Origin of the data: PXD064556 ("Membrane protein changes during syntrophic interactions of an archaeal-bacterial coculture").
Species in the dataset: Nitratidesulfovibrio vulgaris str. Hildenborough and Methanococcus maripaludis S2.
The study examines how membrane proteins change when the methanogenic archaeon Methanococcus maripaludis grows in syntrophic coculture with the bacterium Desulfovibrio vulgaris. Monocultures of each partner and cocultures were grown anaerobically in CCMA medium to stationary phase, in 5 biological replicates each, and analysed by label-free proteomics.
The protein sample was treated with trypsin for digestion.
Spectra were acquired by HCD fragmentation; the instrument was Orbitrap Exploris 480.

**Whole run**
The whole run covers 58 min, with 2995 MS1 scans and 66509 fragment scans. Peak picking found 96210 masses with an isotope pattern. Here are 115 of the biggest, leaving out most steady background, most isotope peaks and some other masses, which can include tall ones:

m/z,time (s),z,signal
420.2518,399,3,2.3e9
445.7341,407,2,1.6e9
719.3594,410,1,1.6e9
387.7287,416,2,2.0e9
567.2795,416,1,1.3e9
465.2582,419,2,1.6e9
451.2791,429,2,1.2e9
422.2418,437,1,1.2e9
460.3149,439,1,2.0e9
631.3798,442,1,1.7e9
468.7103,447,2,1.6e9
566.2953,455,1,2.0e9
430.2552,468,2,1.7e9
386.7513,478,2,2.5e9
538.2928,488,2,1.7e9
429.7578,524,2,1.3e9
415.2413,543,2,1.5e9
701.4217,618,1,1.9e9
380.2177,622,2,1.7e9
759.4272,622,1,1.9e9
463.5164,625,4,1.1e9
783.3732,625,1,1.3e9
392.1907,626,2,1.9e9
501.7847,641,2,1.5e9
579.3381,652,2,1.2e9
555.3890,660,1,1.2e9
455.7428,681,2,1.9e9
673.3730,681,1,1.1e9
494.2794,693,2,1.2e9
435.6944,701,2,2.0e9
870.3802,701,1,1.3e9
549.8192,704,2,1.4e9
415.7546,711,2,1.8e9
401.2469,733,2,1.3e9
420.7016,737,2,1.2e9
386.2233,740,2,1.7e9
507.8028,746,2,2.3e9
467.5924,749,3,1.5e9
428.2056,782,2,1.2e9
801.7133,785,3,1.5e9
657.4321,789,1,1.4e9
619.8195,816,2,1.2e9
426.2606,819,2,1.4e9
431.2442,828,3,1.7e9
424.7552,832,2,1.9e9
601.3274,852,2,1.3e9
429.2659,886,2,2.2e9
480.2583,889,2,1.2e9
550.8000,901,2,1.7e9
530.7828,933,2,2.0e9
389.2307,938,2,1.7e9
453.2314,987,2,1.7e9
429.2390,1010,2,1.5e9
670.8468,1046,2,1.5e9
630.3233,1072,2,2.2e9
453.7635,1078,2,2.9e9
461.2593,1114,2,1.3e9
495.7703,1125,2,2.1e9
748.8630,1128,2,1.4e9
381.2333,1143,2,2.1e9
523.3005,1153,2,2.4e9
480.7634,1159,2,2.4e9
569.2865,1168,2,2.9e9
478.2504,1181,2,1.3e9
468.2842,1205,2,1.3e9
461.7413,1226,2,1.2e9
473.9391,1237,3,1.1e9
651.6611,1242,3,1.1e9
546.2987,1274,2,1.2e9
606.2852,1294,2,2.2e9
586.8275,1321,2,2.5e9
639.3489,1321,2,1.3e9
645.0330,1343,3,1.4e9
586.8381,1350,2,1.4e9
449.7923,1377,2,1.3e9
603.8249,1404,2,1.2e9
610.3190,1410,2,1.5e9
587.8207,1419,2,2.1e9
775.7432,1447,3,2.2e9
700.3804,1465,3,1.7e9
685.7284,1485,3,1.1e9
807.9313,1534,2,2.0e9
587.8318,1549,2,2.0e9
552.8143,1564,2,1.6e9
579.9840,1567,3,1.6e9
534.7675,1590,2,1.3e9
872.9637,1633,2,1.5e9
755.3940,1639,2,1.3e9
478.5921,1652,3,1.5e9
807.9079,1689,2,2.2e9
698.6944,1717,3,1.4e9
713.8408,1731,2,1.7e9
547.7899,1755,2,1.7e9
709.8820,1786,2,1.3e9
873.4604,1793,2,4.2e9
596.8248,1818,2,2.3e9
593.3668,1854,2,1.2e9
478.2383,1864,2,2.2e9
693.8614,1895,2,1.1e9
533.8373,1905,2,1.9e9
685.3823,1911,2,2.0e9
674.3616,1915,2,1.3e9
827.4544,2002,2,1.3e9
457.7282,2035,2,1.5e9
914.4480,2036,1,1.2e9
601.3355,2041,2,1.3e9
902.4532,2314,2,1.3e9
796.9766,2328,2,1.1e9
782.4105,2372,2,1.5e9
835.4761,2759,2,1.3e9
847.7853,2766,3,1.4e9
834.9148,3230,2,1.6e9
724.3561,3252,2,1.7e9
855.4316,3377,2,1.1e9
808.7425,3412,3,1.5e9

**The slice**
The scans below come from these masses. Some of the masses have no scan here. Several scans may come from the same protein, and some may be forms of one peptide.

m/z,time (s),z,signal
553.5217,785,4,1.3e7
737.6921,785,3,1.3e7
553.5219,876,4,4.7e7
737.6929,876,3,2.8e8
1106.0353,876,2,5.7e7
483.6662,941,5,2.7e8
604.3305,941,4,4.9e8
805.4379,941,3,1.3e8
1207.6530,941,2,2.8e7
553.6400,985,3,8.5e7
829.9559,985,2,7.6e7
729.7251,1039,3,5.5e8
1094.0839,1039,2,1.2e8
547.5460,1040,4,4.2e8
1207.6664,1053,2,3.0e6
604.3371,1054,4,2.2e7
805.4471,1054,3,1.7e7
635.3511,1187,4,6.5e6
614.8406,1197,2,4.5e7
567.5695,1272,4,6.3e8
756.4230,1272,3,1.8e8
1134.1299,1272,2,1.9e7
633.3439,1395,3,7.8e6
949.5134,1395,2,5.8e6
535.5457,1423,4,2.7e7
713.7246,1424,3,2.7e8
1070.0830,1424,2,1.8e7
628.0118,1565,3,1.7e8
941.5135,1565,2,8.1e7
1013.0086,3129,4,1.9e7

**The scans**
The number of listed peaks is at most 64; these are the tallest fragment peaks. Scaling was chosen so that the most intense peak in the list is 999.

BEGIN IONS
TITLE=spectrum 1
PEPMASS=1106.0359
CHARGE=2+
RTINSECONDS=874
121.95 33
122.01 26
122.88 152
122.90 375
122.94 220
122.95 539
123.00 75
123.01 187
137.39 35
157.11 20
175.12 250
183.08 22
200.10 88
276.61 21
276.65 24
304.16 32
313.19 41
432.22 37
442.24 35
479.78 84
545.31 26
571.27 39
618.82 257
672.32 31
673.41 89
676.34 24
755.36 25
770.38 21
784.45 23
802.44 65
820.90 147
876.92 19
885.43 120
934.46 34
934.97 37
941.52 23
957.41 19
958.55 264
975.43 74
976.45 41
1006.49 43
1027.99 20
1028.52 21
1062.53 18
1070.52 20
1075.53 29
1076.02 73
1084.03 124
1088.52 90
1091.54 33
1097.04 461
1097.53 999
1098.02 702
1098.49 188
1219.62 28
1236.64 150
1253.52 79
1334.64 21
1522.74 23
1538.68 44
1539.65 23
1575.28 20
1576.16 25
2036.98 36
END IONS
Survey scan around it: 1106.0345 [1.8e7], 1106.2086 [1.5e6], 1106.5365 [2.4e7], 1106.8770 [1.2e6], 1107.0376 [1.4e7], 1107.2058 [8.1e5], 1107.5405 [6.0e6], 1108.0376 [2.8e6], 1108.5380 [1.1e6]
Explained peaks: 175.12: y1; 304.16: y2; 432.22: y3; 545.31: y4; 673.41: y5; 802.44: y6; 958.55: y7; 1236.64: y9; 618.82: y9^2+; 676.34: y10^2+; 770.38: y12^2+; 820.90: y13^2+; 885.43: y14^2+; 1006.49: y16^2+; 1070.52: y17^2+; 200.10: b2; 313.19: b3; 442.24: b4; 571.27: b5; 672.32: b6; 975.43: b9; 1253.52: b11; 1538.68: b13; 2036.98: b17; 157.11: y1-H2O; 784.45: y6-H2O; 941.52: y7-NH3; 1219.62: y9-NH3; 1334.64: y10-NH3; 1522.74: y12-NH3; 876.92: y14-NH3^2+; 183.08: b2-NH3; 755.36: b7-H2O; 957.41: b9-H2O; 1097.04: precursor-H2O^2+; 1097.53: precursor-NH3^2+
Putative peptide: AQIEETTSDYDREKLQER
Match confidence: firm
Not ruled out: nothing close

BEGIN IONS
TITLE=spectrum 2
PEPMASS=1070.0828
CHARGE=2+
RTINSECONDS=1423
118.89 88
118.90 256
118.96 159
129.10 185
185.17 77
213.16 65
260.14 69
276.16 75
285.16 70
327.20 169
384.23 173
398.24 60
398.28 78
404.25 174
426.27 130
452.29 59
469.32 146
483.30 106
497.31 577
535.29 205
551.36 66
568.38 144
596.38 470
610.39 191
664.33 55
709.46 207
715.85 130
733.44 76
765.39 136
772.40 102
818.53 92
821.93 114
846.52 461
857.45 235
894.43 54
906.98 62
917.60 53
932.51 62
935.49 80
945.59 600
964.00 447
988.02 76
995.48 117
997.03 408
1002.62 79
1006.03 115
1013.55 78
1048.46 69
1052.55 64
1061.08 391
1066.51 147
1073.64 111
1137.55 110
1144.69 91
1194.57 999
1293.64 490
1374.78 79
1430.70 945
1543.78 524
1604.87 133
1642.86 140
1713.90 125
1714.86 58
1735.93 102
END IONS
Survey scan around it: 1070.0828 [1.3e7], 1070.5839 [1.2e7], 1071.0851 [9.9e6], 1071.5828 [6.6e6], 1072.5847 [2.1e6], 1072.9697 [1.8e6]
Explained peaks: 276.16: y2; 404.25: y3; 535.29: y4; 765.39: y6; 894.43: y7; 995.48: y8; 1066.51: y9; 1137.55: y10; 1194.57: y11; 1293.64: y12; 1430.70: y13; 715.85: y13^2+; 1543.78: y14; 772.40: y14^2+; 1642.86: y15; 821.93: y15^2+; 1713.90: y16; 857.45: y16^2+; 906.98: y17^2+; 935.49: y18^2+; 964.00: y19^2+; 1013.55: y20^2+; 213.16: b2; 327.20: b4; 426.27: b5; 497.31: b6; 596.38: b7; 709.46: b8; 846.52: b9; 945.59: b10; 1002.62: b11; 1073.64: b12; 1144.69: b13; 1374.78: b15; 1604.87: b17; 1735.93: b18; 932.51: b19^2+; 997.03: b20^2+; 129.10: y1-H2O; 988.02: b20-H2O^2+; 185.17: a2; 398.28: a5; 469.32: a6; 568.38: a7; 818.53: a9; 917.60: a10; 1061.08: precursor-H2O^2+; 260.14: int MK; 285.16: int GGVA
Putative peptide: LVGGVAVIHVGAATETEMKEK
Match confidence: firm
Not ruled out: nothing close

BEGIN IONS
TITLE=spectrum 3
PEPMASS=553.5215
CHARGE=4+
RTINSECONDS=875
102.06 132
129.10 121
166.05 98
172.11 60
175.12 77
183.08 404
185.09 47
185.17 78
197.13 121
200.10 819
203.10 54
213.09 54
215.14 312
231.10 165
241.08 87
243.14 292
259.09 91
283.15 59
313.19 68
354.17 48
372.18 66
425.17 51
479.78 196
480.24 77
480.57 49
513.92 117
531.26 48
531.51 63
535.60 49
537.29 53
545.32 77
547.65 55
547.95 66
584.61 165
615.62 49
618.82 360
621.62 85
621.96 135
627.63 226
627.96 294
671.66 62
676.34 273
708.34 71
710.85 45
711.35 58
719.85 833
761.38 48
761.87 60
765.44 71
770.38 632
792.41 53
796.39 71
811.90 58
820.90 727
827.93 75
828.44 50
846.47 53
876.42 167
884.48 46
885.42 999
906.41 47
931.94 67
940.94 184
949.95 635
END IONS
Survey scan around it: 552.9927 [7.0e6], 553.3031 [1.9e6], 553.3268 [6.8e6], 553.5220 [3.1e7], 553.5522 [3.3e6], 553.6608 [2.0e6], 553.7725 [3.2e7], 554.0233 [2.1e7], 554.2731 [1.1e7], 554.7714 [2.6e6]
Same neutral mass as scan 1, at another charge and at about the same time. Recurring here: scan 1's b2, b3, y1, y9^2+, y10^2+, y12^2+, y13^2+ and y14^2+.
Explained peaks: 175.12: y1; 479.78: y7^2+; 537.29: y8^2+; 618.82: y9^2+; 676.34: y10^2+; 719.85: y11^2+; 770.38: y12^2+; 513.92: y12^3+; 820.90: y13^2+; 885.42: y14^2+; 949.95: y15^2+; 200.10: b2; 313.19: b3; 710.85: y11-H2O^2+; 761.38: y12-H2O^2+; 811.90: y13-H2O^2+; 876.42: y14-H2O^2+; 940.94: y15-H2O^2+; 183.08: b2-NH3; 172.11: a2; 185.09: int TT-H2O; 203.10: int TT; 213.09: int ET-H2O; 215.14: int IE-CO; 231.10: int ET; 241.08: int EE-H2O; 243.14: int IE; 259.09: int EE; 354.17: int IEE-H2O; 372.18: int IEE; 102.06: Imm-E; 711.35: y11-H2O^2+ M+1; 761.87: y12-H2O^2+ M+1
Putative peptide: AQIEETTSDYDREKLQER
Match confidence: firm
Not ruled out: nothing close

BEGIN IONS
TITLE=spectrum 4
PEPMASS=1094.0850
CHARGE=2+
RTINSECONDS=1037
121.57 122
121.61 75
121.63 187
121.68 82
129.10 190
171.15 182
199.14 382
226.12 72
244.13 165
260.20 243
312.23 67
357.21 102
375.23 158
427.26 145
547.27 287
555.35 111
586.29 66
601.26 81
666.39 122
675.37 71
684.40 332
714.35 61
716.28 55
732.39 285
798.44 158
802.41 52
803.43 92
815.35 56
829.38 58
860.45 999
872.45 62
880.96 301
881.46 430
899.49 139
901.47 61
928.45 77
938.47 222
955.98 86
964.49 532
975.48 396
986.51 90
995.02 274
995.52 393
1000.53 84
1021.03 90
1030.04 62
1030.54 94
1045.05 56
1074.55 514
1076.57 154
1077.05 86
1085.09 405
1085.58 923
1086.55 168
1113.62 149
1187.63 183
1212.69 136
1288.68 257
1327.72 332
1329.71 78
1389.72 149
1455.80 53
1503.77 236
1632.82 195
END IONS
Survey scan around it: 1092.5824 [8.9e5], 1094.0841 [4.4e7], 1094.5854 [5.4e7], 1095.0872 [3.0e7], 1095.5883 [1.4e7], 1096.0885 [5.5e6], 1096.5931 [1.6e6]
Explained peaks: 260.20: y2; 375.23: y3; 547.27: y5; 675.37: y6; 732.39: y7; 803.43: y8; 860.45: y9; 975.48: y10; 1074.55: y11; 1187.63: y12; 1288.68: y13; 1389.72: y14; 1503.77: y15; 1632.82: y16; 880.96: y17^2+; 938.47: y18^2+; 995.02: y19^2+; 199.14: b2; 312.23: b3; 427.26: b4; 555.35: b5; 684.40: b6; 798.44: b7; 899.49: b8; 1000.53: b9; 1113.62: b10; 1212.69: b11; 1327.72: b12; 964.49: b19^2+; 1021.03: b20^2+; 129.10: y1-H2O; 357.21: y3-H2O; 872.45: y17-NH3^2+; 666.39: b6-H2O; 955.98: b19-NH3^2+; 171.15: a2; 1085.58: precursor-NH3^2+; 244.13: int DK; 881.46: y17^2+ M+1; 995.52: y19^2+ M+1
Putative peptide: VVIDKENTTIVDGAGKGDDIK
Match confidence: firm
Not ruled out: nothing close

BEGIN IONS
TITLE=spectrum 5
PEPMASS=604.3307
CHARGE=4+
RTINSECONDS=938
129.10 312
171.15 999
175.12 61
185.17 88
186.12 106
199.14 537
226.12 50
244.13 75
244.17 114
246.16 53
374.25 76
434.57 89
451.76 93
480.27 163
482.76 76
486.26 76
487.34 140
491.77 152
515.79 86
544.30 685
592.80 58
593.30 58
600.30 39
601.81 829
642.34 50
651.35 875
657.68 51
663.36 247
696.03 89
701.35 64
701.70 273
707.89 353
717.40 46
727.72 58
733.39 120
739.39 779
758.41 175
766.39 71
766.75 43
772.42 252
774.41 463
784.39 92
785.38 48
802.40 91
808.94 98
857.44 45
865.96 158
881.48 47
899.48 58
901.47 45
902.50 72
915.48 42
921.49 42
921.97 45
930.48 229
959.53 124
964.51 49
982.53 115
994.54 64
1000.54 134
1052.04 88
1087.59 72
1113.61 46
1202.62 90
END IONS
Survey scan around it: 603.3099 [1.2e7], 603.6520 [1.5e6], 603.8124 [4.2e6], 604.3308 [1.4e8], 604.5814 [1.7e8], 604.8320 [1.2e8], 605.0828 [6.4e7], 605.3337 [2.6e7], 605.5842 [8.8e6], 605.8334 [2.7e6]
Compared with scan 4, this peptide measures about 227.14 Da heavier. Recurring here: scan 4's b2, b8, b9 and b10. Moved by the same mass: that scan's y2 to 487.34 (y4 here), y5 to 774.41 (y7 here), y6 to 902.50 (y8 here), y7 to 959.53 (y9 here), y9 to 1087.59 (y11 here).
Explained peaks: 175.12: y1; 246.16: y2; 374.25: y3; 487.34: y4; 244.17: y4^2+; 774.41: y7; 902.50: y8; 451.76: y8^2+; 959.53: y9; 480.27: y9^2+; 515.79: y10^2+; 1087.59: y11; 544.30: y11^2+; 1202.62: y12; 601.81: y12^2+; 651.35: y13^2+; 434.57: y13^3+; 707.89: y14^2+; 758.41: y15^2+; 808.94: y16^2+; 865.96: y17^2+; 930.48: y18^2+; 994.54: y19^2+; 663.36: y19^3+; 1052.04: y20^2+; 701.70: y20^3+; 739.39: y21^3+; 772.42: y22^3+; 199.14: b2; 899.48: b8; 1000.54: b9; 1113.61: b10; 592.80: y12-H2O^2+; 593.30: y12-NH3^2+; 642.34: y13-H2O^2+; 857.44: y17-NH3^2+; 921.97: y18-NH3^2+; 881.48: b8-H2O; 982.53: b9-H2O; 491.77: b9-H2O^2+; 171.15: a2; 186.12: int GK; 244.13: int DK; 486.26: int IDKE
Putative peptide: VVIDKENTTIVDGAGKGDDIKAR
Match confidence: firm
Not ruled out: nothing close

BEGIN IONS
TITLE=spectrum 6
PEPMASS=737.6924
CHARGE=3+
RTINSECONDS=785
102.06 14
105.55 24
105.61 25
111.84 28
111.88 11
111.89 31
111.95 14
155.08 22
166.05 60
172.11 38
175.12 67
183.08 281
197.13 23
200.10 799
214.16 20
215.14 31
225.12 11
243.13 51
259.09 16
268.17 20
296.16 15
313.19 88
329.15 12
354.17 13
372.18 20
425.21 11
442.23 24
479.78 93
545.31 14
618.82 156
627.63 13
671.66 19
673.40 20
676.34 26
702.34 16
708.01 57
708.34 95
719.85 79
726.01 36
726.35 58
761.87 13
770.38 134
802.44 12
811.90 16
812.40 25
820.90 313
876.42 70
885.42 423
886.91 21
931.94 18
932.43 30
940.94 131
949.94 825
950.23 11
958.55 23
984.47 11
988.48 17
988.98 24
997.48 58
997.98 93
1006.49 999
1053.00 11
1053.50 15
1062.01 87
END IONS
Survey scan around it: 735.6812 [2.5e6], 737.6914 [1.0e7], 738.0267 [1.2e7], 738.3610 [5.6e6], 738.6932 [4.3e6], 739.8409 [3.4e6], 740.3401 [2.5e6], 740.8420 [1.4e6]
The same neutral mass as scan 3, at another charge. The peaks in common include that scan's y7^2+, y9^2+, y10^2+, y11^2+, y12^2+, y13^2+, y14^2+ and y15^2+.
Explained peaks: 175.12: y1; 545.31: y4; 673.40: y5; 802.44: y6; 958.55: y7; 479.78: y7^2+; 618.82: y9^2+; 676.34: y10^2+; 719.85: y11^2+; 770.38: y12^2+; 820.90: y13^2+; 885.42: y14^2+; 949.94: y15^2+; 1006.49: y16^2+; 200.10: b2; 313.19: b3; 442.23: b4; 761.87: y12-NH3^2+; 811.90: y13-H2O^2+; 876.42: y14-H2O^2+; 940.94: y15-H2O^2+; 997.48: y16-H2O^2+; 997.98: y16-NH3^2+; 1062.01: y17-NH3^2+; 183.08: b2-NH3; 296.16: b3-NH3; 425.21: b4-NH3; 172.11: a2; 215.14: int IE-CO; 225.12: int IE-H2O; 243.13: int IE; 259.09: int EE; 354.17: int IEE-H2O; 372.18: int IEE; 102.06: Imm-E; 812.40: y13-H2O^2+ M+1
Putative peptide: AQIEETTSDYDREKLQER
Match confidence: firm
Not ruled out: nothing close

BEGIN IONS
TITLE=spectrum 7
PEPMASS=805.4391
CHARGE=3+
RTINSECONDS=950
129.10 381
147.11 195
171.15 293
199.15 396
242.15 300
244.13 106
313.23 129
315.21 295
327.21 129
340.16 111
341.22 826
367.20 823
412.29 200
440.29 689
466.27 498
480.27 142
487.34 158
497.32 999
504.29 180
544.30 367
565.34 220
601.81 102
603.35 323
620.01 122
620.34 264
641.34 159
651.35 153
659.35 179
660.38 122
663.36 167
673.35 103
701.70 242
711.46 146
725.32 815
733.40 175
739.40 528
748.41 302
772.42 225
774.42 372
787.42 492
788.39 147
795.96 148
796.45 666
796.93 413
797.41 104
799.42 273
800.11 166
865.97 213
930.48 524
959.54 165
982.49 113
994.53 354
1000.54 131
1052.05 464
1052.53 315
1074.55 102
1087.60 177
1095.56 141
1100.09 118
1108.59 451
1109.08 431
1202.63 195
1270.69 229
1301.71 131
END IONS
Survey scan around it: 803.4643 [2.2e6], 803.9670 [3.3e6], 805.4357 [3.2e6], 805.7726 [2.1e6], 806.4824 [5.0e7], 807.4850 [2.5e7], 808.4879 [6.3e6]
Same neutral mass as scan 5, at another charge and at about the same time. Shared peaks include that scan's y13^2+, y17^2+, y18^2+, y19^2+, y20^2+, y20^3+, y21^3+ and y22^3+.
Explained peaks: 487.34: y4; 774.42: y7; 959.54: y9; 480.27: y9^2+; 1087.60: y11; 544.30: y11^2+; 1202.63: y12; 601.81: y12^2+; 1301.71: y13; 651.35: y13^2+; 865.97: y17^2+; 930.48: y18^2+; 994.53: y19^2+; 1052.05: y20^2+; 701.70: y20^3+; 1108.59: y21^2+; 739.40: y21^3+; 772.42: y22^3+; 199.15: b2; 1000.54: b9; 1100.09: y21-NH3^2+; 171.15: a2; 799.42: precursor-H2O^3+; 313.23: int IKA
Putative peptide: VVIDKENTTIVDGAGKGDDIKAR
Match confidence: firm
Not ruled out: nothing close

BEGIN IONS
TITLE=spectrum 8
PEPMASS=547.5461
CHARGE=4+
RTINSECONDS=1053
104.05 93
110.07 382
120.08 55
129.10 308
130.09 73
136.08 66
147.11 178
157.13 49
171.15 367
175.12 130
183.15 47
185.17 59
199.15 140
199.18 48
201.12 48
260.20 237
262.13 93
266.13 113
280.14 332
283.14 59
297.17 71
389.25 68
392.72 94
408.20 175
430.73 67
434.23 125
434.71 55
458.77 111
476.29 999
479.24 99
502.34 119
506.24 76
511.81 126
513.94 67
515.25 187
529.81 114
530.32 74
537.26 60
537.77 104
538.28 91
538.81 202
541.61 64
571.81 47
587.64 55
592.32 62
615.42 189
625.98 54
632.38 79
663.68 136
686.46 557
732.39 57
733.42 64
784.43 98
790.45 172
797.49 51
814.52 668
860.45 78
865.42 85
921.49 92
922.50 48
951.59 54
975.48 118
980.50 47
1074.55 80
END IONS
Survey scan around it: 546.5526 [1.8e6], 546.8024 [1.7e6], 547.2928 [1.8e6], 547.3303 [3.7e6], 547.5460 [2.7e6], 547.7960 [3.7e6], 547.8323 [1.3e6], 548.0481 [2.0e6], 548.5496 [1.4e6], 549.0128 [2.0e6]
Same neutral mass as scan 4, at another charge and at about the same time. The peaks in common include that scan's b2, y2, y7, y9, y10 and y11.
Explained peaks: 147.11: y1; 260.20: y2; 732.39: y7; 860.45: y9; 430.73: y9^2+; 975.48: y10; 1074.55: y11; 537.77: y11^2+; 587.64: y17^3+; 625.98: y18^3+; 663.68: y19^3+; 199.15: b2; 129.10: y1-H2O; 130.09: y1-NH3; 479.24: y10-H2O^2+; 171.15: a2
Putative peptide: VVIDKENTTIVDGAGKGDDIK
Match confidence: good
Not ruled out: nothing close

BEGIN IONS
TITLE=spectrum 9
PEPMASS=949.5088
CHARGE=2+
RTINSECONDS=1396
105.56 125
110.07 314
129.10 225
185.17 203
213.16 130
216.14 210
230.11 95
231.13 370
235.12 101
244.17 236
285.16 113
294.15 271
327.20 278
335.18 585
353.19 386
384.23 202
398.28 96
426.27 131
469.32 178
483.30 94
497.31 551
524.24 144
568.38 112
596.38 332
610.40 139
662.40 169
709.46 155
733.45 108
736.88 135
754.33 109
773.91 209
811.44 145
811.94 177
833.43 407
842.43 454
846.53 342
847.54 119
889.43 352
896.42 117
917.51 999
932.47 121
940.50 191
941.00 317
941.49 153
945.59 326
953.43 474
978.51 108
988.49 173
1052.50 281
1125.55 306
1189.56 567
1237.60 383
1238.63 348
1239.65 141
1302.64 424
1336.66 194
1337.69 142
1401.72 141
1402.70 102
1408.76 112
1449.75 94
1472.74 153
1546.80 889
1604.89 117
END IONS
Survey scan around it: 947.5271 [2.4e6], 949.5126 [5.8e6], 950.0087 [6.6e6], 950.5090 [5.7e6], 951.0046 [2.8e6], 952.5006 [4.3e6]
Compared with scan 2, the neutral mass is about 241.15 Da lighter. The peaks in common include that scan's b4, b5, b6, b7, b8, b9, b10 and b17. Shifted by that mass: that scan's y4 to 294.15 (y2 here), y6 to 524.24 (y4 here), y8 to 754.33 (y6 here), y11 to 953.43 (y9 here), y12 to 1052.50 (y10 here).
Explained peaks: 294.15: y2; 524.24: y4; 754.33: y6; 953.43: y9; 1052.50: y10; 1189.56: y11; 1302.64: y12; 1401.72: y13; 1472.74: y14; 736.88: y14^2+; 213.16: b2; 327.20: b4; 426.27: b5; 497.31: b6; 596.38: b7; 709.46: b8; 846.53: b9; 945.59: b10; 1604.89: b17; 129.10: y1-H2O; 889.43: y9-CH4SO; 988.49: y10-CH4SO; 1125.55: y11-CH4SO; 1408.76: y14-CH4SO; 185.17: a2; 469.32: a6; 568.38: a7; 917.51: precursor-CH4SO^2+; 940.50: precursor-H2O^2+; 941.00: precursor-NH3^2+; 285.16: int GGVA; 110.07: Imm-H
Putative peptide: LVGGVAVIHVGAATETEM[Oxidation]K
Match confidence: firm
Not ruled out: nothing close

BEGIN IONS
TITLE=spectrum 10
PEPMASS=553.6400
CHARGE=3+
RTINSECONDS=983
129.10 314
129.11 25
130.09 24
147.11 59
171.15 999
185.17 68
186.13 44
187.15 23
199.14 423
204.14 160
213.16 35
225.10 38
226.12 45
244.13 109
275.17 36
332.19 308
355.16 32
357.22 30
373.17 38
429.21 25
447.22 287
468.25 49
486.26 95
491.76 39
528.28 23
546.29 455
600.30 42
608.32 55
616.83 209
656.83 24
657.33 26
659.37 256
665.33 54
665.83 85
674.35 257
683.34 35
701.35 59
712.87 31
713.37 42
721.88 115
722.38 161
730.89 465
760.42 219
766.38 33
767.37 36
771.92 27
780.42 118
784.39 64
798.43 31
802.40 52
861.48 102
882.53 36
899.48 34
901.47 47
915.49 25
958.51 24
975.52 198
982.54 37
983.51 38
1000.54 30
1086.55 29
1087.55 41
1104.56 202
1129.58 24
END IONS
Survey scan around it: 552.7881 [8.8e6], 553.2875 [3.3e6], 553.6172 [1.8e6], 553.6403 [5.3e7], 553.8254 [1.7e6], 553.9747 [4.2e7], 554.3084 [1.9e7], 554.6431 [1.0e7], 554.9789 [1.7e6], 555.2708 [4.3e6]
Against scan 8, the neutral mass is about 528.26 Da lighter. The peaks in common include that scan's b2 and y1. Moved by the same mass: that scan's y7 to 204.14 (y2 here), y9 to 332.19 (y4 here), y10 to 447.22 (y5 here), y11 to 546.29 (y6 here).
Explained peaks: 147.11: y1; 204.14: y2; 275.17: y3; 332.19: y4; 447.22: y5; 546.29: y6; 659.37: y7; 760.42: y8; 861.48: y9; 975.52: y10; 1104.56: y11; 616.83: y12^2+; 674.35: y13^2+; 730.89: y14^2+; 780.42: y15^2+; 199.14: b2; 798.43: b7; 899.48: b8; 1000.54: b9; 129.10: y1-H2O; 130.09: y1-NH3; 186.13: y2-H2O; 429.21: y5-H2O; 528.28: y6-H2O; 1086.55: y11-H2O; 608.32: y12-NH3^2+; 665.33: y13-H2O^2+; 665.83: y13-NH3^2+; 721.88: y14-H2O^2+; 722.38: y14-NH3^2+; 983.51: b9-NH3; 491.76: b9-H2O^2+; 171.15: a2; 185.17: int VI-CO; 213.16: int VI; 244.13: int DK; 355.16: int DKE-H2O; 357.22: int IDK; 373.17: int DKE; 486.26: int IDKE
Putative peptide: VVIDKENTTIVDGAGK
Match confidence: firm
Not ruled out: nothing close

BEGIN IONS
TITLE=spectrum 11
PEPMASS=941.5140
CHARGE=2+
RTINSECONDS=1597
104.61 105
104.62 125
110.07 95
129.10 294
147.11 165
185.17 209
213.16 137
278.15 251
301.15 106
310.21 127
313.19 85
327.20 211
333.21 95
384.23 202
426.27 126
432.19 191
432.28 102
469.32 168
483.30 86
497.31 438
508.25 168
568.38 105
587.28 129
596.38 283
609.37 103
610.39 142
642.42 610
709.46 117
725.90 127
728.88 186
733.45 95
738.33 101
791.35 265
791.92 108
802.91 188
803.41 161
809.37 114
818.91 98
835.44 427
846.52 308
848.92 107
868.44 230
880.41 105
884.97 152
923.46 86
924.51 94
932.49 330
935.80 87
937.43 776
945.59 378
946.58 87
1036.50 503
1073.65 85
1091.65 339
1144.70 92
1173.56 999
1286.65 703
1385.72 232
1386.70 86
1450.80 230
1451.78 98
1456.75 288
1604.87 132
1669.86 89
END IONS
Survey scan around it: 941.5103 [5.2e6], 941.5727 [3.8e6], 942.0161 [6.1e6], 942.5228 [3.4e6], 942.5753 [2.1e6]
Against scan 9, this peptide measures about 15.99 Da lighter. Shared peaks include scan 9's b4, b5, b6, b7, b8, b9, b10 and b17. Moved by the same mass: scan 9's y2 to 278.15, y4 to 508.25, y6 to 738.33, y9 to 937.43, y10 to 1036.50.
Explained peaks: 147.11: y1; 278.15: y2; 508.25: y4; 738.33: y6; 809.37: y7; 880.41: y8; 937.43: y9; 1036.50: y10; 1173.56: y11; 587.28: y11^2+; 1286.65: y12; 1385.72: y13; 1456.75: y14; 728.88: y14^2+; 1669.86: y17; 835.44: y17^2+; 884.97: y18^2+; 213.16: b2; 327.20: b4; 426.27: b5; 497.31: b6; 596.38: b7; 709.46: b8; 846.52: b9; 945.59: b10; 1073.65: b12; 1604.87: b17; 129.10: y1-H2O; 185.17: a2; 469.32: a6; 568.38: a7; 301.15: int GAAT; 313.19: int VGGV; 110.07: Imm-H
Putative peptide: LVGGVAVIHVGAATETEMK
Match confidence: firm
Not ruled out: nothing close

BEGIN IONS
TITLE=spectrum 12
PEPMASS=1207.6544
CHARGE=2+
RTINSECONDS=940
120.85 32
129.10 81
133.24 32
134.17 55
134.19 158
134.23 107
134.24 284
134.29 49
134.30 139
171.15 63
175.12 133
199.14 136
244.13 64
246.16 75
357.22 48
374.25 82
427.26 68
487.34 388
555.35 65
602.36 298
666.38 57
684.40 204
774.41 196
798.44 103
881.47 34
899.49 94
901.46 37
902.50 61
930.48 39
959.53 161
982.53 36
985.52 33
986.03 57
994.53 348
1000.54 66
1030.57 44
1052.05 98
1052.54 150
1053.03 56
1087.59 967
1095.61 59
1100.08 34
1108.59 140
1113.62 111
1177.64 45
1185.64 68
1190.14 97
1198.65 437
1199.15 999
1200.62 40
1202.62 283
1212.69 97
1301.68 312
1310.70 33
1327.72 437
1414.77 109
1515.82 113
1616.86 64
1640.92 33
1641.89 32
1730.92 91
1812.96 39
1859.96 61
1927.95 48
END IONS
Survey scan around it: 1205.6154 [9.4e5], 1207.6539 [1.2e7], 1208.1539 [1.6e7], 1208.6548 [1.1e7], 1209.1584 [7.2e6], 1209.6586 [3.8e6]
The same neutral mass as scan 5, in a different charge state and at about the same time. The peaks in common include that scan's y7, y8, y9, y11, y12, y18^2+, y19^2+ and y20^2+.
Explained peaks: 175.12: y1; 246.16: y2; 374.25: y3; 487.34: y4; 602.36: y5; 774.41: y7; 902.50: y8; 959.53: y9; 1030.57: y10; 1087.59: y11; 1202.62: y12; 1301.68: y13; 1414.77: y14; 1515.82: y15; 1616.86: y16; 1730.92: y17; 1859.96: y18; 930.48: y18^2+; 994.53: y19^2+; 1052.05: y20^2+; 1108.59: y21^2+; 199.14: b2; 427.26: b4; 555.35: b5; 684.40: b6; 798.44: b7; 899.49: b8; 1000.54: b9; 1113.62: b10; 1212.69: b11; 1327.72: b12; 1812.96: b18; 985.52: y19-H2O^2+; 986.03: y19-NH3^2+; 1100.08: y21-NH3^2+; 666.38: b6-H2O; 881.47: b8-H2O; 982.53: b9-H2O; 1095.61: b10-H2O; 1310.70: b12-NH3; 171.15: a2; 1198.65: precursor-H2O^2+; 1199.15: precursor-NH3^2+; 244.13: int DK; 357.22: int IDK; 1052.54: y20^2+ M+1
Putative peptide: VVIDKENTTIVDGAGKGDDIKAR
Match confidence: firm
Not ruled out: nothing close

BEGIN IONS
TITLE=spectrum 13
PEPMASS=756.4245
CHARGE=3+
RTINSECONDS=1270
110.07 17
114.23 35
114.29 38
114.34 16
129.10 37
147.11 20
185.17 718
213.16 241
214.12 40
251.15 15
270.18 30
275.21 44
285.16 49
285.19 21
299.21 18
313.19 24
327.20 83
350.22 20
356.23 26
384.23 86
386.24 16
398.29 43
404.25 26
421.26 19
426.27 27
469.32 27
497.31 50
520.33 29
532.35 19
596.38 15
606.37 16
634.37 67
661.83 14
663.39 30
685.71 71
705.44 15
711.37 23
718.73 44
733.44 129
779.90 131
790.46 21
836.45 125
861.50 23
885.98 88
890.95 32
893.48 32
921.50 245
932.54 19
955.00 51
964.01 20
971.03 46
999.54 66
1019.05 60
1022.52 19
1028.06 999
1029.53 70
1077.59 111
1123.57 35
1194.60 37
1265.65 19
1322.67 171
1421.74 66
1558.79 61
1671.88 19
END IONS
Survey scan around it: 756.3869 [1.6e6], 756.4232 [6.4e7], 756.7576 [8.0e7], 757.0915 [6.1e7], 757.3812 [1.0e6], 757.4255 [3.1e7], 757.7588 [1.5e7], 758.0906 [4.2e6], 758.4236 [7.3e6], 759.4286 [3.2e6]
Compared with scan 2, the neutral mass is about 128.10 Da heavier. Recurring here: that scan's b2, b4, b5, b6 and b7. Shifted by that mass: that scan's y2 to 404.25 (y3 here), y3 to 532.35 (y4 here), y4 to 663.39 (y5 here), y6 to 893.48 (y7 here), y7 to 1022.52 (y8 here).
Explained peaks: 147.11: y1; 275.21: y2; 404.25: y3; 532.35: y4; 663.39: y5; 893.48: y7; 1022.52: y8; 1123.57: y9; 1194.60: y10; 1265.65: y11; 1322.67: y12; 661.83: y12^2+; 1421.74: y13; 711.37: y13^2+; 1558.79: y14; 779.90: y14^2+; 1671.88: y15; 836.45: y15^2+; 885.98: y16^2+; 921.50: y17^2+; 971.03: y18^2+; 999.54: y19^2+; 1028.06: y20^2+; 685.71: y20^3+; 1077.59: y21^2+; 718.73: y21^3+; 213.16: b2; 270.18: b3; 327.20: b4; 426.27: b5; 497.31: b6; 596.38: b7; 129.10: y1-H2O; 386.24: y3-H2O; 1019.05: y20-H2O^2+; 185.17: a2; 299.21: a4; 469.32: a6; 214.12: int VGG; 251.15: int IH; 285.16: int GGVA; 313.19: int VGGV; 350.22: int VIH; 421.26: int AVIH; 110.07: Imm-H
Putative peptide: LVGGVAVIHVGAATETEMKEKK
Match confidence: firm
Not ruled out: nothing close

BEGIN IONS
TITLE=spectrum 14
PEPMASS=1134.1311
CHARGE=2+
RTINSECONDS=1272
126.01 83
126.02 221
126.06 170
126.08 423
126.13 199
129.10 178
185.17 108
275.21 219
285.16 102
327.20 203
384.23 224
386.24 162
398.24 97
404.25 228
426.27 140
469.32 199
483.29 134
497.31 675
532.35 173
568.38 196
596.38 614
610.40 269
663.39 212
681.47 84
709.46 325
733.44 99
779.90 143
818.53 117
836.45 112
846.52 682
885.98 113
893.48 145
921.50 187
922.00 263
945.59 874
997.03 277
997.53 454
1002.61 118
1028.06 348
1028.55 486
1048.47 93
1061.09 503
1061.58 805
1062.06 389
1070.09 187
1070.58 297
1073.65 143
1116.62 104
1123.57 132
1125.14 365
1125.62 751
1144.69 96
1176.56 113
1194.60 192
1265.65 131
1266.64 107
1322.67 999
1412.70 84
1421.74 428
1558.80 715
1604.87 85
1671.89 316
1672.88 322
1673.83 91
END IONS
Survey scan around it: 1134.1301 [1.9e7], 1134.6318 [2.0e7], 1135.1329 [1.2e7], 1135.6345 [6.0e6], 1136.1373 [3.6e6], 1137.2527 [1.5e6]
Same neutral mass as scan 13, at another charge and at about the same time. Shared peaks include scan 13's y13, y14, y14^2+, y15, y15^2+, y16^2+, y17^2+ and y20^2+.
Explained peaks: 275.21: y2; 404.25: y3; 532.35: y4; 663.39: y5; 893.48: y7; 1123.57: y9; 1194.60: y10; 1265.65: y11; 1322.67: y12; 1421.74: y13; 1558.80: y14; 779.90: y14^2+; 1671.89: y15; 836.45: y15^2+; 885.98: y16^2+; 921.50: y17^2+; 1028.06: y20^2+; 327.20: b4; 426.27: b5; 497.31: b6; 596.38: b7; 709.46: b8; 846.52: b9; 945.59: b10; 1002.61: b11; 1073.65: b12; 1144.69: b13; 1604.87: b17; 997.03: b20^2+; 129.10: y1-H2O; 386.24: y3-H2O; 185.17: a2; 469.32: a6; 568.38: a7; 681.47: a8; 818.53: a9; 1125.62: precursor-NH3^2+; 285.16: int GGVA; 922.00: y17^2+ M+1; 997.53: b20^2+ M+1; 1028.55: y20^2+ M+1
Putative peptide: LVGGVAVIHVGAATETEMKEKK
Match confidence: firm
Not ruled out: nothing close

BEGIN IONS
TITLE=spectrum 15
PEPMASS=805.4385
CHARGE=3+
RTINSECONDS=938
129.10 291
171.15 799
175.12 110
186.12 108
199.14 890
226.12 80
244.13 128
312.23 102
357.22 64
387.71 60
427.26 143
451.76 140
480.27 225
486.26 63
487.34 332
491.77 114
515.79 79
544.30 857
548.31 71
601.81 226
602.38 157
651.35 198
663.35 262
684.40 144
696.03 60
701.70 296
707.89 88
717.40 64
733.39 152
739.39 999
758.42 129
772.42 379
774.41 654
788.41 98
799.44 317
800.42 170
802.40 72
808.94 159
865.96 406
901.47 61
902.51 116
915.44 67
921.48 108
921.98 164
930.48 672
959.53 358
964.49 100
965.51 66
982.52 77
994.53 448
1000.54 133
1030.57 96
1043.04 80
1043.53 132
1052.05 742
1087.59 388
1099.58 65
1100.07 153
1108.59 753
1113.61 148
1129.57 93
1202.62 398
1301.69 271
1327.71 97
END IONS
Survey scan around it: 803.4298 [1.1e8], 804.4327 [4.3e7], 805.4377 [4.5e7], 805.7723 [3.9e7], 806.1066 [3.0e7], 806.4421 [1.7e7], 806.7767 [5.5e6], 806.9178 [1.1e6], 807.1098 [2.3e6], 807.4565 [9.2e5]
Same neutral mass as scan 5, in a different charge state and at about the same time. Recurring here: that scan's y16^2+, y17^2+, y18^2+, y19^2+, y20^2+, y20^3+, y21^3+ and y22^3+.
Explained peaks: 175.12: y1; 487.34: y4; 774.41: y7; 387.71: y7^2+; 902.51: y8; 451.76: y8^2+; 959.53: y9; 480.27: y9^2+; 1030.57: y10; 515.79: y10^2+; 1087.59: y11; 544.30: y11^2+; 1202.62: y12; 601.81: y12^2+; 1301.69: y13; 651.35: y13^2+; 707.89: y14^2+; 758.42: y15^2+; 808.94: y16^2+; 865.96: y17^2+; 930.48: y18^2+; 994.53: y19^2+; 1052.05: y20^2+; 701.70: y20^3+; 1108.59: y21^2+; 739.39: y21^3+; 772.42: y22^3+; 199.14: b2; 312.23: b3; 427.26: b4; 684.40: b6; 1000.54: b9; 1113.61: b10; 1327.71: b12; 964.49: b19^2+; 800.42: y16-NH3^2+; 921.48: y18-H2O^2+; 1043.04: y20-H2O^2+; 1043.53: y20-NH3^2+; 1099.58: y21-H2O^2+; 1100.07: y21-NH3^2+; 982.52: b9-H2O; 491.77: b9-H2O^2+; 548.31: b10-H2O^2+; 171.15: a2; 799.44: precursor-H2O^3+; 186.12: int GK; 244.13: int DK; 357.22: int IDK; 486.26: int IDKE; 921.98: y18-H2O^2+ M+1
Putative peptide: VVIDKENTTIVDGAGKGDDIKAR
Match confidence: firm
Not ruled out: nothing close

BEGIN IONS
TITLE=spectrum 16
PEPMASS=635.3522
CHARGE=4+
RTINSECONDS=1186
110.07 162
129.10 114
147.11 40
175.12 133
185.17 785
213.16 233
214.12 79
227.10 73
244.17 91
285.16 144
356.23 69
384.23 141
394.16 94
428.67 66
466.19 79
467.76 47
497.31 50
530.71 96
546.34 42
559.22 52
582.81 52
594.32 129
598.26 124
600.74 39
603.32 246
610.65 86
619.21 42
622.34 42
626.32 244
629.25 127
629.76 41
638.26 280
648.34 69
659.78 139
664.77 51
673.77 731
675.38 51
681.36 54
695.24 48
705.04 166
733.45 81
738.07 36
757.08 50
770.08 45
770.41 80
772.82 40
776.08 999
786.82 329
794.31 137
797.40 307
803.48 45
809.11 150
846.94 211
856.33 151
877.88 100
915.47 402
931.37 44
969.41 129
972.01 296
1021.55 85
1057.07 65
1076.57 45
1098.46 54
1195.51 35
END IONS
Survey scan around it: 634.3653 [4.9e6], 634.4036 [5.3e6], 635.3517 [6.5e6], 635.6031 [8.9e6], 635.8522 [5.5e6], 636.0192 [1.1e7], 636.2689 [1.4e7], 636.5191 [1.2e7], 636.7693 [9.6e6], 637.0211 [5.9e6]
Compared with scan 13, the neutral mass is about 271.13 Da heavier. Shared peaks include that scan's b2 and b6. Moved by the same mass, divided by the ion's charge: that scan's y2 to 546.34 (y4 here), y3 to 675.38 (y5 here), y4 to 803.48 (y6 here), y12^2+ to 797.40 (y14^2+ here), y13^2+ to 846.94 (y15^2+ here).
Explained peaks: 175.12: y1; 546.34: y4; 675.38: y5; 803.48: y6; 467.76: y7^2+; 582.81: y9^2+; 797.40: y14^2+; 846.94: y15^2+; 915.47: y16^2+; 610.65: y16^3+; 972.01: y17^2+; 648.34: y17^3+; 1021.55: y18^2+; 681.36: y18^3+; 1057.07: y19^2+; 705.04: y19^3+; 738.07: y20^3+; 757.08: y21^3+; 776.08: y22^3+; 809.11: y23^3+; 213.16: b2; 497.31: b6; 185.17: a2; 214.12: int VGG; 285.16: int GGVA; 110.07: Imm-H
Putative peptide: LVGGVAVIHVGAATETEMKEKKDR
Match confidence: firm
Not ruled out: nothing close

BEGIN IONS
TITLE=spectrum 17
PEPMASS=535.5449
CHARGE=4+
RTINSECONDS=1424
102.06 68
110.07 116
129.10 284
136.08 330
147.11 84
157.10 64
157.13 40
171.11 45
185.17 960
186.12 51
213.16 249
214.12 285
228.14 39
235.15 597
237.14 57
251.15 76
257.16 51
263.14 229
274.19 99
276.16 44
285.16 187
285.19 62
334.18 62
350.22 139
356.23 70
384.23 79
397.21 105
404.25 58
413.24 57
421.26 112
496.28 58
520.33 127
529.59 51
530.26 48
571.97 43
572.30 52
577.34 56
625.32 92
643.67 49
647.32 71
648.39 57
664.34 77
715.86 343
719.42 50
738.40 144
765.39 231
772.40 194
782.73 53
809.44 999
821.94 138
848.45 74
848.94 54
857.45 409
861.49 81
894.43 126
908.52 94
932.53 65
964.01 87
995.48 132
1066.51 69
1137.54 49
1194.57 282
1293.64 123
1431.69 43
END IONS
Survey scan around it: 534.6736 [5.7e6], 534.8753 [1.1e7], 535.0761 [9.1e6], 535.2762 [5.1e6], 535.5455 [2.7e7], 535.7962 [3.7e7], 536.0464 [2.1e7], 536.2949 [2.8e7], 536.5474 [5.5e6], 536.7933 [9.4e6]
Same neutral mass as scan 2, at another charge and at about the same time. Recurring here: scan 2's y10, y11, y12, y13^2+, y14^2+, y15^2+, y16^2+ and y19^2+.
Explained peaks: 147.11: y1; 276.16: y2; 404.25: y3; 664.34: y5; 765.39: y6; 894.43: y7; 995.48: y8; 1066.51: y9; 1137.54: y10; 1194.57: y11; 1293.64: y12; 647.32: y12^2+; 715.86: y13^2+; 772.40: y14^2+; 821.94: y15^2+; 857.45: y16^2+; 571.97: y16^3+; 964.01: y19^2+; 213.16: b2; 129.10: y1-H2O; 848.45: y16-H2O^2+; 848.94: y16-NH3^2+; 185.17: a2; 157.10: int VG; 171.11: int VA; 214.12: int VGG; 228.14: int GVA; 237.14: int HV; 251.15: int IH; 285.16: int GGVA; 350.22: int VIH; 421.26: int AVIH; 102.06: Imm-E; 110.07: Imm-H; 572.30: y16^3+ M+1
Putative peptide: LVGGVAVIHVGAATETEMKEK
Match confidence: firm
Not ruled out: nothing close

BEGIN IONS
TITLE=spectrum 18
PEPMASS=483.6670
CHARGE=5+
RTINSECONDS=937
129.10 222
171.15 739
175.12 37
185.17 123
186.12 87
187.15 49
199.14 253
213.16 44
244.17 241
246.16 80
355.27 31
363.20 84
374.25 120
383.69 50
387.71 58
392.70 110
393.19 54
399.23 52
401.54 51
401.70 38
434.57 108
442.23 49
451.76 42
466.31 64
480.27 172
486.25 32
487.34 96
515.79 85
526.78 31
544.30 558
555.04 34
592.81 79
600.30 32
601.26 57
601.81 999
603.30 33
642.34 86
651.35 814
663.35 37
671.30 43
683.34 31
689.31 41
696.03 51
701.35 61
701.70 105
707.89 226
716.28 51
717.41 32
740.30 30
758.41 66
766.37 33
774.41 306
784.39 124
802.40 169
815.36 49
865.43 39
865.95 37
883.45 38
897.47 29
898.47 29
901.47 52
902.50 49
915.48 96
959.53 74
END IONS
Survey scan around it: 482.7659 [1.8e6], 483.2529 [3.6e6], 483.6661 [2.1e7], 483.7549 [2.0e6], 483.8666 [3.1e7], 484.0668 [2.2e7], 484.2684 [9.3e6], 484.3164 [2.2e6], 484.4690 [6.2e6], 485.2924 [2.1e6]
Same neutral mass as scan 7, at another charge and at about the same time. Recurring here: that scan's y4, y7, y9, y9^2+, y11^2+, y12^2+, y13^2+ and y20^3+.
Explained peaks: 175.12: y1; 246.16: y2; 374.25: y3; 487.34: y4; 244.17: y4^2+; 774.41: y7; 387.71: y7^2+; 451.76: y8^2+; 959.53: y9; 480.27: y9^2+; 515.79: y10^2+; 544.30: y11^2+; 363.20: y11^3+; 601.81: y12^2+; 401.54: y12^3+; 651.35: y13^2+; 434.57: y13^3+; 707.89: y14^2+; 758.41: y15^2+; 663.35: y19^3+; 701.70: y20^3+; 199.14: b2; 592.81: y12-H2O^2+; 642.34: y13-H2O^2+; 171.15: a2; 185.17: int VI-CO; 186.12: int GK; 213.16: int VI
Putative peptide: VVIDKENTTIVDGAGKGDDIKAR
Match confidence: firm
Not ruled out: nothing close

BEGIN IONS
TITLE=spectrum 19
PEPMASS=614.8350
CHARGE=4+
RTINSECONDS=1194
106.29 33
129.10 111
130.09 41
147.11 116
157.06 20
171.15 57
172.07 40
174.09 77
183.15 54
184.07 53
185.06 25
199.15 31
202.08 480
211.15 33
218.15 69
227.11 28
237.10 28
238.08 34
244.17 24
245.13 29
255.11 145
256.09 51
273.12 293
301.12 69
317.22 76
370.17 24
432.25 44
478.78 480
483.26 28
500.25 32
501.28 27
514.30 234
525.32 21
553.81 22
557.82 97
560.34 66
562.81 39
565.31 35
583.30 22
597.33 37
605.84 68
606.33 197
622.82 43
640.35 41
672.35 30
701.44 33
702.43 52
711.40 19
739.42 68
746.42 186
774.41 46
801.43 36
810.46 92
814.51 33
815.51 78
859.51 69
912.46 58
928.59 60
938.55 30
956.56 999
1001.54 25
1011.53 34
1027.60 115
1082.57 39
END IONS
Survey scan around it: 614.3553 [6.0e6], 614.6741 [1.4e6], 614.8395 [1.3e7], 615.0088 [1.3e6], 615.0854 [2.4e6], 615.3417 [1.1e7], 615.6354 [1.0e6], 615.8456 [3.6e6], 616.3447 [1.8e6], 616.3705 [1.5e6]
Compared with scan 18, the neutral mass is about 42.01 Da heavier. The peaks in common include scan 18's b2, y4^2+ and y7. Shifted by that mass, divided by the ion's charge: scan 18's y9 to 1001.54, y9^2+ to 501.28, y11^2+ to 565.31, y12^2+ to 622.82, y13^2+ to 672.35.
Explained peaks: 244.17: y4^2+; 774.41: y7; 1001.54: y9; 501.28: y9^2+; 565.31: y11^2+; 622.82: y12^2+; 672.35: y13^2+; 199.15: b2; 171.15: a2
Putative peptide: VVIDKENTTIVDGAGK[Acetyl]GDDIKAR
Match confidence: good
Not ruled out: nothing close

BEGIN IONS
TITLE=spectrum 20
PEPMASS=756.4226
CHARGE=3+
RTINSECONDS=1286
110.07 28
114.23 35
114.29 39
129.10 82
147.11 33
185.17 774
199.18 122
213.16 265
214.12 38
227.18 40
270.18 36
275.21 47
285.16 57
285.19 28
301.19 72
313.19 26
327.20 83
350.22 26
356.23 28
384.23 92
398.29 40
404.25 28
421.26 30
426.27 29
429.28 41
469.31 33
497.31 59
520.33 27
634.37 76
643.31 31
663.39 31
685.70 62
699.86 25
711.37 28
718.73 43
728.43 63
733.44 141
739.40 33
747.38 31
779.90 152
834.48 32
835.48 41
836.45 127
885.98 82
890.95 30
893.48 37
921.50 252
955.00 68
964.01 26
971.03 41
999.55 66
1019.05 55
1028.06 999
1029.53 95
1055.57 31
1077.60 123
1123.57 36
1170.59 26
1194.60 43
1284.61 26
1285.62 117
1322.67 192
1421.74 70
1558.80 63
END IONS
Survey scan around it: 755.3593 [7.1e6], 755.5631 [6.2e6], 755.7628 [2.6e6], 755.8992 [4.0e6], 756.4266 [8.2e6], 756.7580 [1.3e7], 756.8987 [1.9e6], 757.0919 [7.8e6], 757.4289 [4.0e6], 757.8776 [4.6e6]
The same neutral mass as scan 14, at another charge and at about the same time. The peaks in common include that scan's y12, y13, y14, y14^2+, y15^2+, y16^2+, y17^2+ and y20^2+.
Explained peaks: 147.11: y1; 275.21: y2; 404.25: y3; 663.39: y5; 893.48: y7; 1123.57: y9; 1194.60: y10; 1322.67: y12; 1421.74: y13; 711.37: y13^2+; 1558.80: y14; 779.90: y14^2+; 836.45: y15^2+; 885.98: y16^2+; 921.50: y17^2+; 971.03: y18^2+; 999.55: y19^2+; 1028.06: y20^2+; 685.70: y20^3+; 1077.60: y21^2+; 718.73: y21^3+; 213.16: b2; 270.18: b3; 327.20: b4; 426.27: b5; 497.31: b6; 129.10: y1-H2O; 1019.05: y20-H2O^2+; 185.17: a2; 469.31: a6; 214.12: int VGG; 285.16: int GGVA; 313.19: int VGGV; 350.22: int VIH; 421.26: int AVIH; 110.07: Imm-H
Putative peptide: LVGGVAVIHVGAATETEMKEKK
Match confidence: firm
Not ruled out: nothing close

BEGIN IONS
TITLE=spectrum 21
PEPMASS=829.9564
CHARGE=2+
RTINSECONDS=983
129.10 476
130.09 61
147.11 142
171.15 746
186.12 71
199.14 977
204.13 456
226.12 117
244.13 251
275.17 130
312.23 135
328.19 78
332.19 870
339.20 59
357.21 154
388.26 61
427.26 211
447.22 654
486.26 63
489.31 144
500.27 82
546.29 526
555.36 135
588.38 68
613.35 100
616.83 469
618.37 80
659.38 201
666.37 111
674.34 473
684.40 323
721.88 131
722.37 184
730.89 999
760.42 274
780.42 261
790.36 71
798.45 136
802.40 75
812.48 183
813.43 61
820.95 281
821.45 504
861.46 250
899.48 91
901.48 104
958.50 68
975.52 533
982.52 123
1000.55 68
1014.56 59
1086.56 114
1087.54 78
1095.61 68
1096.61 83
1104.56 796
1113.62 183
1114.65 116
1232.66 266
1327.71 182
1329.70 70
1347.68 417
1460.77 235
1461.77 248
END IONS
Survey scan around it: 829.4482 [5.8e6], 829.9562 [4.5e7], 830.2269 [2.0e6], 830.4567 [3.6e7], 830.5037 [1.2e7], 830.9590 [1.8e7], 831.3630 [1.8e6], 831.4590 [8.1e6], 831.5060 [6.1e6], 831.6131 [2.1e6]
Same neutral mass as scan 10, in a different charge state and at about the same time. Recurring here: scan 10's y8, y9, y10, y11, y12^2+, y13^2+, y14^2+ and y15^2+.
Explained peaks: 147.11: y1; 204.13: y2; 275.17: y3; 332.19: y4; 447.22: y5; 546.29: y6; 659.38: y7; 760.42: y8; 861.46: y9; 975.52: y10; 1104.56: y11; 1232.66: y12; 616.83: y12^2+; 1347.68: y13; 674.34: y13^2+; 1460.77: y14; 730.89: y14^2+; 780.42: y15^2+; 199.14: b2; 312.23: b3; 427.26: b4; 684.40: b6; 798.45: b7; 899.48: b8; 1113.62: b10; 1327.71: b12; 129.10: y1-H2O; 130.09: y1-NH3; 186.12: y2-H2O; 721.88: y14-H2O^2+; 722.37: y14-NH3^2+; 982.52: b9-H2O; 1095.61: b10-H2O; 171.15: a2; 820.95: precursor-H2O^2+; 821.45: precursor-NH3^2+; 244.13: int DK; 328.19: int VID; 357.21: int IDK; 486.26: int IDKE; 1096.61: b10-H2O M+1; 1461.77: y14 M+1
Putative peptide: VVIDKENTTIVDGAGK
Match confidence: firm
Not ruled out: nothing close

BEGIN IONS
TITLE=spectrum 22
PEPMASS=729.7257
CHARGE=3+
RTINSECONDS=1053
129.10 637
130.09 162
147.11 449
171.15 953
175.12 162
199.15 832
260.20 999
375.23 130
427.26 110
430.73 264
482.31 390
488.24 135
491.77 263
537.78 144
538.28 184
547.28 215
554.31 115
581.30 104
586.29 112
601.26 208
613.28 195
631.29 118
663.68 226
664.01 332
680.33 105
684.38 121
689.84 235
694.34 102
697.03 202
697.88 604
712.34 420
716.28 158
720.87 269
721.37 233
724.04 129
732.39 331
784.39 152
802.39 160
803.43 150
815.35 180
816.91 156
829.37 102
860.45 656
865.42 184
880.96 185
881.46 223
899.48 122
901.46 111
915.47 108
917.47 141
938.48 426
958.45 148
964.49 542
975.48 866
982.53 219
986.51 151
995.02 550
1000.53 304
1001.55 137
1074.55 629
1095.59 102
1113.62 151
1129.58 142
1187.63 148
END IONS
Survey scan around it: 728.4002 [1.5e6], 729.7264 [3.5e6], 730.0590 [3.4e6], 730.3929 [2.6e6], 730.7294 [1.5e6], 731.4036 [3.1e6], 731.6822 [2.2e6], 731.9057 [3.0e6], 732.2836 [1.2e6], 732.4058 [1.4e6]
Same neutral mass as scan 8, at another charge and at about the same time. The peaks in common include scan 8's y2, y7, y9, y9^2+, y10, y11, y11^2+ and y19^3+.
Explained peaks: 147.11: y1; 260.20: y2; 375.23: y3; 547.28: y5; 732.39: y7; 803.43: y8; 860.45: y9; 430.73: y9^2+; 975.48: y10; 488.24: y10^2+; 1074.55: y11; 537.78: y11^2+; 1187.63: y12; 816.91: y16^2+; 880.96: y17^2+; 938.48: y18^2+; 995.02: y19^2+; 663.68: y19^3+; 199.15: b2; 427.26: b4; 899.48: b8; 1000.53: b9; 1113.62: b10; 964.49: b19^2+; 129.10: y1-H2O; 130.09: y1-NH3; 958.45: y10-NH3; 986.51: y19-NH3^2+; 982.53: b9-H2O; 491.77: b9-H2O^2+; 171.15: a2; 538.28: y11^2+ M+1; 664.01: y19^3+ M+1; 881.46: y17^2+ M+1
Putative peptide: VVIDKENTTIVDGAGKGDDIK
Match confidence: firm
Not ruled out: nothing close

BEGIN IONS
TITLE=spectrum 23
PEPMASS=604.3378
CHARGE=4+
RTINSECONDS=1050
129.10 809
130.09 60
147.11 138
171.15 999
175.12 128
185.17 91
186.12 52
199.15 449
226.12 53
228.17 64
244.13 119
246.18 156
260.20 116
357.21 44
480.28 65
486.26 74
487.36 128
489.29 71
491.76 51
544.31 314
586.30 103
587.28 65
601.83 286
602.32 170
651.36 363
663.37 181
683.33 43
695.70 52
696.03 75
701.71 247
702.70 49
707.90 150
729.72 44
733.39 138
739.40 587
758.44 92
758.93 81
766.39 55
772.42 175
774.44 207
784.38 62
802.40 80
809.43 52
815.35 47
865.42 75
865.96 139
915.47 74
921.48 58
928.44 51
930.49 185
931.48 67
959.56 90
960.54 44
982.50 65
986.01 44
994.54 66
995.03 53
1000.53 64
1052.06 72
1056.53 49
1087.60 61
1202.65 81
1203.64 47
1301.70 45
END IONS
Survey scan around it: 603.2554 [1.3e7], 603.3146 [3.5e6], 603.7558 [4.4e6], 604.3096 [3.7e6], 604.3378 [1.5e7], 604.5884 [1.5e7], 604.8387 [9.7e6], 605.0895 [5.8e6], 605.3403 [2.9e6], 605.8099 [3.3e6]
The same neutral mass as scan 18, in a different charge state, but 2 min later. Recurring here: that scan's b2, y1, y11^2+, y12^2+, y13^2+, y14^2+, y19^3+ and y20^3+.
Explained peaks: 175.12: y1; 774.44: y7; 1087.60: y11; 544.31: y11^2+; 1202.65: y12; 601.83: y12^2+; 1301.70: y13; 651.36: y13^2+; 707.90: y14^2+; 865.96: y17^2+; 930.49: y18^2+; 994.54: y19^2+; 663.37: y19^3+; 1052.06: y20^2+; 701.71: y20^3+; 739.40: y21^3+; 772.42: y22^3+; 199.15: b2; 1000.53: b9; 921.48: y18-H2O^2+; 986.01: y19-NH3^2+; 491.76: b9-H2O^2+; 171.15: a2
Putative peptide: VVIDKENTTIVDGAGKGDDIKAR
Match confidence: good
Not ruled out: nothing close

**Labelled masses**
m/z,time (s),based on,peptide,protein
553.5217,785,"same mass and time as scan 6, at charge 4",AQIEETTSDYDREKLQER,groEL
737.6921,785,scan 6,AQIEETTSDYDREKLQER,groEL
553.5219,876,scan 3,AQIEETTSDYDREKLQER,groEL
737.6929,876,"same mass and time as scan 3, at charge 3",AQIEETTSDYDREKLQER,groEL
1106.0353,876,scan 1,AQIEETTSDYDREKLQER,groEL
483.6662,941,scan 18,VVIDKENTTIVDGAGKGDDIKAR,groEL
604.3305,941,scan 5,VVIDKENTTIVDGAGKGDDIKAR,groEL
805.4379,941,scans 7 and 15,VVIDKENTTIVDGAGKGDDIKAR,groEL
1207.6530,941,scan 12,VVIDKENTTIVDGAGKGDDIKAR,groEL
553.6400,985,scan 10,VVIDKENTTIVDGAGK,groEL
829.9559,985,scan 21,VVIDKENTTIVDGAGK,groEL
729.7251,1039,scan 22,VVIDKENTTIVDGAGKGDDIK,groEL
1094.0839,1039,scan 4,VVIDKENTTIVDGAGKGDDIK,groEL
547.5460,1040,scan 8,VVIDKENTTIVDGAGKGDDIK,groEL
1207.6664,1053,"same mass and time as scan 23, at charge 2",VVIDKENTTIVDGAGKGDDIKAR,groEL
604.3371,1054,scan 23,VVIDKENTTIVDGAGKGDDIKAR,groEL
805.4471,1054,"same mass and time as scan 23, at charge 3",VVIDKENTTIVDGAGKGDDIKAR,groEL
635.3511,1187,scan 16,LVGGVAVIHVGAATETEMKEKKDR,groEL
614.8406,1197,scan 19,VVIDKENTTIVDGAGK[Acetyl]GDDIKAR,groEL
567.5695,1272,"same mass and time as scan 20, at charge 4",LVGGVAVIHVGAATETEMKEKK,groEL
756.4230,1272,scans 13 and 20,LVGGVAVIHVGAATETEMKEKK,groEL
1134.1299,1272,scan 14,LVGGVAVIHVGAATETEMKEKK,groEL
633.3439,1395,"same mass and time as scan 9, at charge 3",LVGGVAVIHVGAATETEM[Oxidation]K,groEL
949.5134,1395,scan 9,LVGGVAVIHVGAATETEM[Oxidation]K,groEL
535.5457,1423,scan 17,LVGGVAVIHVGAATETEMKEK,groEL
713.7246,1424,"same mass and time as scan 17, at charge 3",LVGGVAVIHVGAATETEMKEK,groEL
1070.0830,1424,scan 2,LVGGVAVIHVGAATETEMKEK,groEL
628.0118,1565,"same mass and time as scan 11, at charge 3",LVGGVAVIHVGAATETEMK,groEL
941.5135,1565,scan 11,LVGGVAVIHVGAATETEMK,groEL
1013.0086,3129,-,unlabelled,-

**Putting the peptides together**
- Scans 1, 2, 3, 4, 5, 6, 7, 8, 9, 10, 11, 12, 13, 14, 15, 16, 17, 18, 19, 20, 21, 22 and 23: 8 peptides of Chaperonin GroEL (groEL, Q72AL6, Nitratidesulfovibrio vulgaris). These scans cover residues 323-345, 351-368 and 372-395 of its 547 residues.